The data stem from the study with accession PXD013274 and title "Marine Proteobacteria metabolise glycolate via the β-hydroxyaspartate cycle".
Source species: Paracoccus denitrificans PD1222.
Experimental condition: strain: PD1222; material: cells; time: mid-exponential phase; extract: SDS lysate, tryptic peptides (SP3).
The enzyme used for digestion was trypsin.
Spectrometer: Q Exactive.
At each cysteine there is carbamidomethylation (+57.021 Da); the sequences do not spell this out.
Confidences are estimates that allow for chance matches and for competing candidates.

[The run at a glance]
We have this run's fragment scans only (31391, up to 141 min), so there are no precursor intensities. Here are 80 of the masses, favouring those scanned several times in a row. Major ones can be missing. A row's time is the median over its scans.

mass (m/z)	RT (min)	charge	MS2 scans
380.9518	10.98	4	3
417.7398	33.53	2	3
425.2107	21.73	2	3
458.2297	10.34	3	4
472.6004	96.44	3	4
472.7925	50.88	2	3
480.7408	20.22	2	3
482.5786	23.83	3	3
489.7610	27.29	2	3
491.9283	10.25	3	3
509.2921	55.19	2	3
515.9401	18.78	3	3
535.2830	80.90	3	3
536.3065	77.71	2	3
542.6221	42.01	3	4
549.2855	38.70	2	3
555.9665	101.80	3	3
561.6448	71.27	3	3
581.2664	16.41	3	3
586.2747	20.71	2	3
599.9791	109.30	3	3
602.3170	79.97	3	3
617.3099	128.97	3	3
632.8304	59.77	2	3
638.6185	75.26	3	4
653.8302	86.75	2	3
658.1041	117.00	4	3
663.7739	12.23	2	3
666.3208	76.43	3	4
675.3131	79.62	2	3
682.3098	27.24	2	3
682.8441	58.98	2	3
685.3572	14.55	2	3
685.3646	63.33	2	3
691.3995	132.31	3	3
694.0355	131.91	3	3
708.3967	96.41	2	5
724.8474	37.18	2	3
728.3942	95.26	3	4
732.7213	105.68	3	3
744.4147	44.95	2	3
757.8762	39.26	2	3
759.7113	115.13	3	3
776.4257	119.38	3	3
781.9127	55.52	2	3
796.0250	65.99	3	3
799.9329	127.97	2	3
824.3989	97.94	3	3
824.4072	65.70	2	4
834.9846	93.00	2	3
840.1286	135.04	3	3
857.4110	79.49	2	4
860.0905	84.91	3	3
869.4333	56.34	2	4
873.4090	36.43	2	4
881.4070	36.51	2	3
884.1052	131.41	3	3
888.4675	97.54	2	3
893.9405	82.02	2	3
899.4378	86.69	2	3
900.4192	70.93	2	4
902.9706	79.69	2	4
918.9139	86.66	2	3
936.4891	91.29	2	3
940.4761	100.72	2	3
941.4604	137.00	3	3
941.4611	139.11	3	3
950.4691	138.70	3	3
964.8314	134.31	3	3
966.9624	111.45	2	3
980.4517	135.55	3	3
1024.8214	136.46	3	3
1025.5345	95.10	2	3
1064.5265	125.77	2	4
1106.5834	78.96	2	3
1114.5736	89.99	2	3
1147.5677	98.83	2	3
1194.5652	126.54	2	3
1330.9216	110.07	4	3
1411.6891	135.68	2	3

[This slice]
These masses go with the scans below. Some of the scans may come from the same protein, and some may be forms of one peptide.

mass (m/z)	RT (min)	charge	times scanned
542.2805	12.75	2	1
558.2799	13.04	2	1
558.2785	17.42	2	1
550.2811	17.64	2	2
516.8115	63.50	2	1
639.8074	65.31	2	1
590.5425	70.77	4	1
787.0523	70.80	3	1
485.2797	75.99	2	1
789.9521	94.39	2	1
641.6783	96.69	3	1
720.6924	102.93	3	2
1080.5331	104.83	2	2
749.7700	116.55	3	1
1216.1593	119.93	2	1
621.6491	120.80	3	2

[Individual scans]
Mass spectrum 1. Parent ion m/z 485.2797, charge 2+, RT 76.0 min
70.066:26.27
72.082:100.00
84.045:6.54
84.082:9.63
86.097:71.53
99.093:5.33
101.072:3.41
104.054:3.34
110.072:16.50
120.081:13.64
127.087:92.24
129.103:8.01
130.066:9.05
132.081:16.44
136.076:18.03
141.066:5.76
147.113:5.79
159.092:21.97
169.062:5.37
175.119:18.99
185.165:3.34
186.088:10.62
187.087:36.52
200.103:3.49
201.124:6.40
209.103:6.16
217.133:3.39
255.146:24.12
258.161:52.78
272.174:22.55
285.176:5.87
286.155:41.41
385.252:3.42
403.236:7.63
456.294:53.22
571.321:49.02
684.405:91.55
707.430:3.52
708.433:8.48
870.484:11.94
Match: VWLDALPR (near certain)
Source protein: DUF2125 domain-containing protein (Pden_1407, A1B1W4)
Ion assignments: 70.066: imm(P) | 72.082: imm(V) | 86.097: imm(L/I) | 159.092: imm(W) | 175.119: y1 | 255.146: y2-NH3 | 258.161: a2 | 272.174: y2 | 286.155: b2 | 385.252: y3 | 456.294: y4 | 571.321: y5 | 684.405: y6 | 870.484: y7

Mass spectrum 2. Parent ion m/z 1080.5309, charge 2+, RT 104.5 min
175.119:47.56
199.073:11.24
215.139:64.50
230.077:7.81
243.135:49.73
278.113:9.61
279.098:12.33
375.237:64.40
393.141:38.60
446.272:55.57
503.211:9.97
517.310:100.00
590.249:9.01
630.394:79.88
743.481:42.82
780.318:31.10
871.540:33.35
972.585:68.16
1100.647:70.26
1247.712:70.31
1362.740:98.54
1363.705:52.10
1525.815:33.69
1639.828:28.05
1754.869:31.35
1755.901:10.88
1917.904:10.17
Match: EIYDNYDFQTQILAASIR (near certain)
Source protein: Probable transaldolase (tal, A1B4Z2)
Ion assignments: 175.119: y1 | 215.139: a2 | 230.077: internal DN | 243.135: b2 | 278.113: internal NY | 279.098: internal YD | 375.237: y3 | 393.141: internal YDN | 446.272: y4 | 503.211: b4-H2O | 517.310: y5 | 630.394: y6 | 743.481: y7 | 780.318: b6-H2O | 871.540: y8 | 972.585: y9 | 1100.647: y10 | 1247.712: y11 | 1362.740: y12 | 1525.815: y13 | 1639.828: y14 | 1754.869: y15

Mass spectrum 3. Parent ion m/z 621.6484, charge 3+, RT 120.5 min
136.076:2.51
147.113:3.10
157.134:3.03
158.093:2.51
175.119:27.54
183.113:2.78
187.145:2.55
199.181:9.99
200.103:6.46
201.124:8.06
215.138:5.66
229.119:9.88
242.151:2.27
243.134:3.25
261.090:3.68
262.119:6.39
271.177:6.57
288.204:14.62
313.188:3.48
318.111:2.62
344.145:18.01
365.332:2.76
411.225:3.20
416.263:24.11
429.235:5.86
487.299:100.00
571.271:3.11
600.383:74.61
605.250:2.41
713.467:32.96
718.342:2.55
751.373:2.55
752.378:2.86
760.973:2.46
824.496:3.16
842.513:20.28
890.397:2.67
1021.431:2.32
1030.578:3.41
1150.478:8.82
Match: LDDINFDGMELIAQIR (near certain)
Source protein: Probable transaldolase (tal, A1B4Z2)
Ion assignments: 158.093: y1-NH3 | 175.119: y1 | 200.103: internal AQ | 201.124: a2 | 215.138: internal EL-CO | 229.119: b2 | 242.151: internal QI | 243.134: internal EL | 261.090: internal ME | 262.119: internal NF | 271.177: y2-NH3 | 288.204: y2 | 313.188: internal IAQ | 318.111: internal GME | 344.145: b3 | 416.263: y3 | 487.299: y4 | 571.271: b5 | 600.383: y5 | 713.467: y6 | 718.342: b6 | 824.496: y7-H2O | 842.513: y7 | 890.397: b8 | 1021.431: b9 | 1030.578: y9 | 1150.478: b10

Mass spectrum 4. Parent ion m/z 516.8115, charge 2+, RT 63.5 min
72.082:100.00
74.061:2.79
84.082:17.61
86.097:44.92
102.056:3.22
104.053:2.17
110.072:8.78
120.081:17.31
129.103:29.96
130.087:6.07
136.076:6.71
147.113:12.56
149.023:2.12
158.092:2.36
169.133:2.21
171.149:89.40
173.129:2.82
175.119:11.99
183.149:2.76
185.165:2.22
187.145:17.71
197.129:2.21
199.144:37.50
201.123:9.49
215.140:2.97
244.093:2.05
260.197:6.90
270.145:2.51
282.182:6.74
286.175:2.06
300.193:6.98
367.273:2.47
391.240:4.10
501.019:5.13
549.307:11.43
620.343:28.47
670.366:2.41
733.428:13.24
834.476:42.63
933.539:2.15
Match: VVTLAGTMLK (near certain)
Source protein: DUF2125 domain-containing protein (Pden_1407, A1B1W4)
Ion assignments: 72.082: imm(V) | 74.061: imm(T) | 84.082: imm(K-NH3) | 86.097: imm(L/I) | 104.053: imm(M) | 129.103: y1-H2O | 130.087: y1-NH3 | 147.113: y1 | 171.149: a2 | 173.129: internal VT-CO | 187.145: internal TL-CO | 197.129: internal TL-H2O | 199.144: b2 | 201.123: internal VT | 215.140: internal TL | 260.197: y2 | 282.182: b3-H2O | 286.175: internal TLA | 300.193: b3 | 391.240: y3 | 549.307: y5 | 620.343: y6 | 733.428: y7 | 834.476: y8 | 933.539: y9

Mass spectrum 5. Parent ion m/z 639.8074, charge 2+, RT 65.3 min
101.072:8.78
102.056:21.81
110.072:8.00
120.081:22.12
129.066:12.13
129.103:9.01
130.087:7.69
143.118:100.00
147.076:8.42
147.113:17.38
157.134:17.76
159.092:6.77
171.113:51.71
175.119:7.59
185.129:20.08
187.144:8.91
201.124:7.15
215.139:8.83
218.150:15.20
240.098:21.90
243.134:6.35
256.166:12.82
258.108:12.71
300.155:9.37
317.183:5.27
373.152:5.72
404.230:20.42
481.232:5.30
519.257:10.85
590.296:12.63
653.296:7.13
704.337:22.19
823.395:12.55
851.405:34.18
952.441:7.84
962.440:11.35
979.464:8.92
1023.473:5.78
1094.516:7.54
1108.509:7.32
Match: GLEQFNADWAK (near certain)
Source protein: Probable transaldolase (tal, A1B4Z2)
Ion assignments: 101.072: imm(Q) | 102.056: imm(E) | 120.081: imm(F) | 129.103: y1-H2O | 130.087: y1-NH3 | 143.118: a2 | 147.113: y1 | 159.092: imm(W) | 171.113: b2 | 201.124: y2-NH3 | 215.139: internal LE-CO | 218.150: y2 | 240.098: internal EQ-H2O | 243.134: internal LE | 258.108: internal EQ | 300.155: b3 | 373.152: internal ADW | 404.230: y3 | 481.232: y8-H2O(2+) | 519.257: y4 | 590.296: y5 | 704.337: y6 | 851.405: y7 | 962.440: y8-NH3 | 979.464: y8 | 1108.509: y9

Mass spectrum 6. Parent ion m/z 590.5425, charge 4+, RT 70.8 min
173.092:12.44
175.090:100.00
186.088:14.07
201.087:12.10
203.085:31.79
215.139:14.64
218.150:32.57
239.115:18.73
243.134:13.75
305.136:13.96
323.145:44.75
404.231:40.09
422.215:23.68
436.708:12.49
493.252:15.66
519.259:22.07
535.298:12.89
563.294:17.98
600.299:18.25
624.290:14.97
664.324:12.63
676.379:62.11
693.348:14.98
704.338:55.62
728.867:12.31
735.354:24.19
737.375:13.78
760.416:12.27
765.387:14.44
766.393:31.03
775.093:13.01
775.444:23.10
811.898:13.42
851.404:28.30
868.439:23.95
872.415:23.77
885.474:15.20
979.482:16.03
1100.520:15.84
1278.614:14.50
Against scan 5, the neutral mass is about 1080.54 Da heavier. The peaks in common include scan 5's y2, y3, y4, y6 and y7.
Match: AMANHVLTDKGLEQFNADWAK (near certain)
Source protein: Probable transaldolase (tal, A1B4Z2)
Ion assignments: 175.090: a2 | 186.088: internal AN | 203.085: b2 | 215.139: internal LT | 218.150: y2 | 243.134: internal LE | 323.145: internal ANH | 404.231: y3 | 422.215: internal ANHV | 519.259: y4 | 624.290: b6 | 704.338: y6 | 737.375: b7 | 811.898: y14(2+) | 851.404: y7 | 868.439: y15(2+) | 1278.614: y11
Probably mixed in: THPLGGLVQASVVDIHAEATSEK (4+), giving 239.115: b2 | 563.294: b6 | 676.379: b7 | 735.354: y7 | 775.444: b8 | 872.415: y8 | 1100.520: y10

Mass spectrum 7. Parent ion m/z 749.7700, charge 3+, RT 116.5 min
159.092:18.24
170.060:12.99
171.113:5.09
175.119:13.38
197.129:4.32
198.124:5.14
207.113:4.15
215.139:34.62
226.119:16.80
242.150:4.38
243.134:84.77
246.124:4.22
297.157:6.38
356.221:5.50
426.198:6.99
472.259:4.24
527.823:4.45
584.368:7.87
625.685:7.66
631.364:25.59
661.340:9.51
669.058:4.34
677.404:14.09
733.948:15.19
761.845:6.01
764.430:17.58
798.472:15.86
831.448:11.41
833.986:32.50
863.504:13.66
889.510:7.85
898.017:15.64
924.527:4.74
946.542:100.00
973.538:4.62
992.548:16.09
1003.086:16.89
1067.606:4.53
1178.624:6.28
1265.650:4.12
Match: IELPQAELWLTPLRPTTLR (near certain)
Source protein: DUF2125 domain-containing protein (Pden_1407, A1B1W4)
Ion assignments: 159.092: imm(W) | 175.119: y1 | 198.124: internal PQ-CO | 215.139: a2 | 226.119: internal PQ | 243.134: b2 | 297.157: internal PQA | 356.221: b3 | 426.198: internal PQAE | 527.823: y9(2+) | 584.368: y10(2+) | 631.364: y16(3+) | 669.058: y17(3+) | 677.404: y11(2+) | 733.948: y12(2+) | 798.472: y13(2+) | 833.986: y14(2+) | 889.510: y15-NH3(2+) | 898.017: y15(2+) | 946.542: y16(2+) | 1003.086: y17(2+) | 1067.606: y18(2+)
Probably mixed in: FSSWEVSELIFR (2+), giving 764.430: y6 | 863.504: y7 | 992.548: y8 | 1178.624: y9 | 1265.650: y10

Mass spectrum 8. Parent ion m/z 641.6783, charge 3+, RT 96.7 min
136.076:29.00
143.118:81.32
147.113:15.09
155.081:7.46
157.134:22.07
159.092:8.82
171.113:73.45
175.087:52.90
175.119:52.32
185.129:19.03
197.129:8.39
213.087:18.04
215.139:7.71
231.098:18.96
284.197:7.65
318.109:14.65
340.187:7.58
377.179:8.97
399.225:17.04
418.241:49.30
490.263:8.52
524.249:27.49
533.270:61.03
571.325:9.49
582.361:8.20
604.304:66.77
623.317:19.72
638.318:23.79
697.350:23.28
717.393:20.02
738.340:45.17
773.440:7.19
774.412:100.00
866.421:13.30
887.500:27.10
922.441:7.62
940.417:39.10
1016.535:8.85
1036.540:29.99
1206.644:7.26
Match: AVLDPGSGPLELGLADATAR (near certain)
Source protein: DUF2125 domain-containing protein (Pden_1407, A1B1W4)
Ion assignments: 143.118: a2 | 155.081: internal PG | 157.134: internal LA-CO | 171.113: b2 | 175.119: y1 | 185.129: internal LA | 213.087: internal DP | 284.197: b3 | 340.187: internal PLE | 399.225: b4 | 418.241: y4 | 533.270: y5 | 604.304: y6 | 697.350: b8 | 717.393: y7 | 774.412: y8 | 887.500: y9 | 1016.535: y10 | 1036.540: b11 | 1206.644: b13

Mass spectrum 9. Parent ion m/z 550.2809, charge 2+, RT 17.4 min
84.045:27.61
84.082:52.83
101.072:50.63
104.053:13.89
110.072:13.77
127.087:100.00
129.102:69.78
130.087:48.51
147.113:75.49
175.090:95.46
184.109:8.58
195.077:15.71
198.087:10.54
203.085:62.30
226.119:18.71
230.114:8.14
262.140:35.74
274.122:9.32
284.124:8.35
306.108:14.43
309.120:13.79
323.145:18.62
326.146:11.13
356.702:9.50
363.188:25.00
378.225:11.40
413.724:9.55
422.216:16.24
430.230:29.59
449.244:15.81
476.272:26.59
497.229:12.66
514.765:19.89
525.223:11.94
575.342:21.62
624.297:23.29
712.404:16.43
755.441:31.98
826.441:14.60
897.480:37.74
Match: AMANHVLTDK (near certain)
Source protein: Probable transaldolase (tal, A1B4Z2)
Ion assignments: 84.082: imm(K-NH3) | 104.053: imm(M) | 110.072: imm(H) | 129.102: y1-H2O | 130.087: y1-NH3 | 147.113: y1 | 175.090: a2 | 203.085: b2 | 262.140: y2 | 274.122: b3 | 323.145: internal ANH | 356.702: y6(2+) | 363.188: y3 | 413.724: y7(2+) | 422.216: internal ANHV | 449.244: y8(2+) | 476.272: y4 | 497.229: a5 | 514.765: y9(2+) | 525.223: b5 | 575.342: y5 | 624.297: b6 | 712.404: y6 | 826.441: y7 | 897.480: y8

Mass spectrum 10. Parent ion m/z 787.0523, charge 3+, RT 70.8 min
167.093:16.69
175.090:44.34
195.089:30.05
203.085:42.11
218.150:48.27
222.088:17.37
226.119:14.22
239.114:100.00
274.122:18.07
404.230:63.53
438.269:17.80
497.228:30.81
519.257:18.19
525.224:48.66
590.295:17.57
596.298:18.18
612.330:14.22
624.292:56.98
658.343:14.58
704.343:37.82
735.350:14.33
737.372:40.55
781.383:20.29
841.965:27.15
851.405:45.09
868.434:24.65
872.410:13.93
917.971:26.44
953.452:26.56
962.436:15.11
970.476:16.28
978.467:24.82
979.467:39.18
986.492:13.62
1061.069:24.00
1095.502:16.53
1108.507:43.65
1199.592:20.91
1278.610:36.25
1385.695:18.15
The same neutral mass as scan 6, at another charge and at about the same time. Shared peaks include that scan's b7, y2, y3, y4, y6, y7, y11 and y15(2+).
Match: AMANHVLTDKGLEQFNADWAK (near certain)
Source protein: Probable transaldolase (tal, A1B4Z2)
Ion assignments: 175.090: a2 | 203.085: b2 | 218.150: y2 | 274.122: b3 | 404.230: y3 | 497.228: a5 | 519.257: y4 | 525.224: b5 | 590.295: y5 | 596.298: a6 | 624.292: b6 | 704.343: y6 | 737.372: b7 | 781.383: precursor-NH3(3+) | 851.405: y7 | 868.434: y15(2+) | 917.971: y16(2+) | 953.452: b9 | 962.436: y8-NH3 | 978.467: b18(2+) | 979.467: y8 | 986.492: y17(2+) | 1108.507: y9 | 1278.610: y11

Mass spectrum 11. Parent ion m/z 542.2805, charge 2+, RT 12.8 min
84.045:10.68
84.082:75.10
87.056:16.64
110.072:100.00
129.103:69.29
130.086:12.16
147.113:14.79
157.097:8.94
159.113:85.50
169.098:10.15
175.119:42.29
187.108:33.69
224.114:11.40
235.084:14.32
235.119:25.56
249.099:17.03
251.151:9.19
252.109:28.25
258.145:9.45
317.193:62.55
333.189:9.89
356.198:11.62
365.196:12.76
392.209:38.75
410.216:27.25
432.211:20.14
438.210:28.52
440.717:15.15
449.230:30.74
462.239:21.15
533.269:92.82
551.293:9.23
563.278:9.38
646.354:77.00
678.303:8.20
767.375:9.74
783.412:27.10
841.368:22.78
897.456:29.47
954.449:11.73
Match: SVNHITDAAR (near certain)
Source protein: Probable transaldolase (tal, A1B4Z2)
Ion assignments: 87.056: imm(N) | 110.072: imm(H) | 159.113: a2 | 169.098: b2-H2O | 175.119: y1 | 187.108: b2 | 224.114: internal NH-CO | 251.151: internal HI | 252.109: internal NH | 317.193: y3 | 365.196: internal NHI | 392.209: y7(2+) | 410.216: a4 | 438.210: b4 | 440.717: y8-NH3(2+) | 449.230: y8(2+) | 533.269: y5 | 551.293: b5 | 646.354: y6 | 767.375: b7 | 783.412: y7 | 897.456: y8

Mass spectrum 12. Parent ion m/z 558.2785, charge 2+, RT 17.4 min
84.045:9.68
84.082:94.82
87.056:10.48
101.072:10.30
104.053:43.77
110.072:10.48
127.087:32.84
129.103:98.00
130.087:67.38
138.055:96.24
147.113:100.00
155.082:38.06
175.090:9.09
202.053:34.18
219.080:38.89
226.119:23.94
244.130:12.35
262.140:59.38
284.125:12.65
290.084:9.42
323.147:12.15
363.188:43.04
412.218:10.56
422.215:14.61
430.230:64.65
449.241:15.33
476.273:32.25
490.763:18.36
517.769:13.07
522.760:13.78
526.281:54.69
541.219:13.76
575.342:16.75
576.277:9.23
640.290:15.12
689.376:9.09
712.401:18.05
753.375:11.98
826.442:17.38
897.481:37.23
Against scan 9, this peptide measures about 16.00 Da heavier. Shared peaks include that scan's y2, y3, y4, y5, y6, y7, y8 and y8(2+). Shifted by that mass, divided by the ion's charge: that scan's b2 to 219.080, b5 to 541.219, b6 to 640.290, y9(2+) to 522.760.
Match: AM[+15.9949]ANHVLTDK (near certain)
Source protein: Probable transaldolase (tal, A1B4Z2)
Ion assignments: 84.082: imm(K-NH3) | 87.056: imm(N) | 104.053: imm(M) | 110.072: imm(H) | 129.103: y1-H2O | 130.087: y1-NH3 | 147.113: y1 | 155.082: b2-CH4SO | 219.080: b2 | 226.119: b3-CH4SO | 244.130: y2-H2O | 262.140: y2 | 323.147: internal ANH | 363.188: y3 | 422.215: internal ANHV | 449.241: y8(2+) | 476.273: y4 | 490.763: y9-CH4SO(2+) | 522.760: y9(2+) | 526.281: precursor-CH4SO(2+) | 541.219: b5 | 575.342: y5 | 640.290: b6 | 689.376: b7-CH4SO | 712.401: y6 | 753.375: b7 | 826.442: y7 | 897.481: y8

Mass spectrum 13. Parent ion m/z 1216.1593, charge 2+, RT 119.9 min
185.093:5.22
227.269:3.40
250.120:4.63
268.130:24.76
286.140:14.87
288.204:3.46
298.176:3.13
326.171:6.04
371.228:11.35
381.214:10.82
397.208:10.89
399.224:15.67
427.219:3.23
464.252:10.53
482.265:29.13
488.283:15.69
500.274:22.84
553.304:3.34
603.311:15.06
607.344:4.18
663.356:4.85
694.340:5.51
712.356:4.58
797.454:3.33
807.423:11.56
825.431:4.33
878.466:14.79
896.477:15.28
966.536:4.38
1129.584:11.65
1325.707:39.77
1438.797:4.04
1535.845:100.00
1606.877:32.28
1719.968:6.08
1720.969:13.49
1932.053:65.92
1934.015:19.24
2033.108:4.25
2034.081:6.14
Match: PSTLTPDLAPLPVGLQLDDAELR (near certain)
Source protein: DUF2125 domain-containing protein (Pden_1407, A1B1W4)
Ion assignments: 185.093: b2 | 268.130: b3-H2O | 286.140: b3 | 288.204: y2 | 326.171: internal PDL | 371.228: a4 | 381.214: b4-H2O | 397.208: internal PDLA | 399.224: b4 | 427.219: internal LTPD | 482.265: b5-H2O | 488.283: y4 | 500.274: b5 | 603.311: y5 | 607.344: internal PDLAPL | 663.356: y12(2+) | 694.340: b7-H2O | 712.356: b7 | 807.423: b8-H2O | 825.431: b8 | 878.466: b9-H2O | 896.477: b9 | 966.536: y18(2+) | 1129.584: y10 | 1325.707: y12 | 1438.797: y13 | 1535.845: y14 | 1606.877: y15 | 1719.968: y16 | 1932.053: y18 | 2033.108: y19

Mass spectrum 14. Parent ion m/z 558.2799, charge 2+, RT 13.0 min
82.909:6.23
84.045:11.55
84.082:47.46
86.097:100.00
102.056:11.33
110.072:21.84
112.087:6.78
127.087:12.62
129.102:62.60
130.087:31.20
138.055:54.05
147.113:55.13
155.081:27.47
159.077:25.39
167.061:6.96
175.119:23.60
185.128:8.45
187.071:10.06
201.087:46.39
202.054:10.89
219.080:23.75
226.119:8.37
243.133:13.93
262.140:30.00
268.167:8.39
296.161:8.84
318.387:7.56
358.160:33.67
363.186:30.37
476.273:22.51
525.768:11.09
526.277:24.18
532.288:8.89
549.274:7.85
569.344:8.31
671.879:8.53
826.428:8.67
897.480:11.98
Same precursor as scan 12, but 4 min earlier. Shared peaks include that scan's b2, y1, y2, y3, y4 and y8.
Match: AM[+15.9949]ANHVLTDK (near certain)
Source protein: Probable transaldolase (tal, A1B4Z2)
Ion assignments: 84.082: imm(K-NH3) | 86.097: imm(L/I) | 110.072: imm(H) | 129.102: y1-H2O | 130.087: y1-NH3 | 147.113: y1 | 155.081: b2-CH4SO | 219.080: b2 | 226.119: b3-CH4SO | 262.140: y2 | 363.186: y3 | 476.273: y4 | 526.277: precursor-CH4SO(2+) | 549.274: precursor-H2O(2+) | 897.480: y8

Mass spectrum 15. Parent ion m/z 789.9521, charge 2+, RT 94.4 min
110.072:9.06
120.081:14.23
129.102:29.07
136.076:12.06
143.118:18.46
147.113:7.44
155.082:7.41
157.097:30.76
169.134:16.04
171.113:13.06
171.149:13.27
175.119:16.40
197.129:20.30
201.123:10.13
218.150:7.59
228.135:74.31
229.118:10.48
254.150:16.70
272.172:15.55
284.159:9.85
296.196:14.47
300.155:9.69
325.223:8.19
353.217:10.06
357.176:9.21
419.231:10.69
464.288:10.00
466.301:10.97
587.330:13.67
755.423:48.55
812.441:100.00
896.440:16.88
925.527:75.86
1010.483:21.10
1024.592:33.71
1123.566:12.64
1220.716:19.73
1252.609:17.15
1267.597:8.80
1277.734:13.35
Match: TSLGPVVLGPAPAFPR (near certain)
Source protein: DUF2125 domain-containing protein (Pden_1407, A1B1W4)
Ion assignments: 120.081: imm(F) | 143.118: internal LG-CO | 155.082: internal GP | 169.134: internal PV-CO | 171.113: internal LG | 175.119: y1 | 197.129: internal PV | 201.123: internal SL | 254.150: internal GPV | 272.172: y2 | 284.159: b3-H2O | 296.196: internal PVV | 353.217: internal GPVV | 466.301: internal PVVLG | 587.330: y5 | 755.423: y7 | 812.441: y8 | 925.527: y9 | 1024.592: y10 | 1220.716: y12 | 1277.734: y13

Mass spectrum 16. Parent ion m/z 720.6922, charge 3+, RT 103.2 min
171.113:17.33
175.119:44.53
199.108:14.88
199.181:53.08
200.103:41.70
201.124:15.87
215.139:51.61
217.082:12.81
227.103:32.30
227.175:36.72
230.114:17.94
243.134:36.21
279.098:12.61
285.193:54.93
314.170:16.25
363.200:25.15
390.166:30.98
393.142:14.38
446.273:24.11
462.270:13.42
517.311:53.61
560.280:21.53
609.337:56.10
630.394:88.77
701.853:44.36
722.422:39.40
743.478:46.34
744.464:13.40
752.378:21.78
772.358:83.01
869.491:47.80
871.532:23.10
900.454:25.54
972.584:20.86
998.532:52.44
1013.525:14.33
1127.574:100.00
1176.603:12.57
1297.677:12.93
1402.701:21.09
The same neutral mass as scan 2, in a different charge state. Shared peaks include scan 2's b2, y1, y4, y5, y6, y7, y8 and y9.
Match: EIYDNYDFQTQILAASIR (very likely)
Source protein: Probable transaldolase (tal, A1B4Z2)
Ion assignments: 175.119: y1 | 215.139: a2 | 230.114: internal AAS | 243.134: b2 | 393.142: internal YDN | 446.273: y4 | 517.311: y5 | 630.394: y6 | 743.478: y7 | 871.532: y8 | 972.584: y9

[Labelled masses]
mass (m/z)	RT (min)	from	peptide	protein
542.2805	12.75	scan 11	SVNHITDAAR	tal
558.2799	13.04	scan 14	AM[+15.9949]ANHVLTDK	tal
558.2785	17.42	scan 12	AM[+15.9949]ANHVLTDK	tal
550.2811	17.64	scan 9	AMANHVLTDK	tal
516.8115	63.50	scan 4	VVTLAGTMLK	DUF2125 domain-containing protein (A1B1W4)
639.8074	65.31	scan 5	GLEQFNADWAK	tal
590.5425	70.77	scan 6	AMANHVLTDKGLEQFNADWAK	tal
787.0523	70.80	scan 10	AMANHVLTDKGLEQFNADWAK	tal
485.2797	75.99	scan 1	VWLDALPR	DUF2125 domain-containing protein (A1B1W4)
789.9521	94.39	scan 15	TSLGPVVLGPAPAFPR	DUF2125 domain-containing protein (A1B1W4)
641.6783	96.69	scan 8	AVLDPGSGPLELGLADATAR	DUF2125 domain-containing protein (A1B1W4)
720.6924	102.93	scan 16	EIYDNYDFQTQILAASIR	tal
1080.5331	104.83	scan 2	EIYDNYDFQTQILAASIR	tal
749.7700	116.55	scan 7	IELPQAELWLTPLRPTTLR	DUF2125 domain-containing protein (A1B1W4)
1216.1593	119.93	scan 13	PSTLTPDLAPLPVGLQLDDAELR	DUF2125 domain-containing protein (A1B1W4)
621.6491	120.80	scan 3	LDDINFDGMELIAQIR	tal

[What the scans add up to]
- Scans 1, 4, 7, 8, 13 and 15: 6 peptides of DUF2125 domain-containing protein (Pden_1407, A1B1W4). These scans cover residues 84-102, 109-128, 212-242, 290-299 and 333-348 of its 349 residues.
- Scans 2, 3, 5, 6, 9, 10, 11, 12, 14 and 16: 6 peptides of Probable transaldolase (tal, A1B4Z2). These scans cover residues 133-176 and 191-211 of its 217 residues.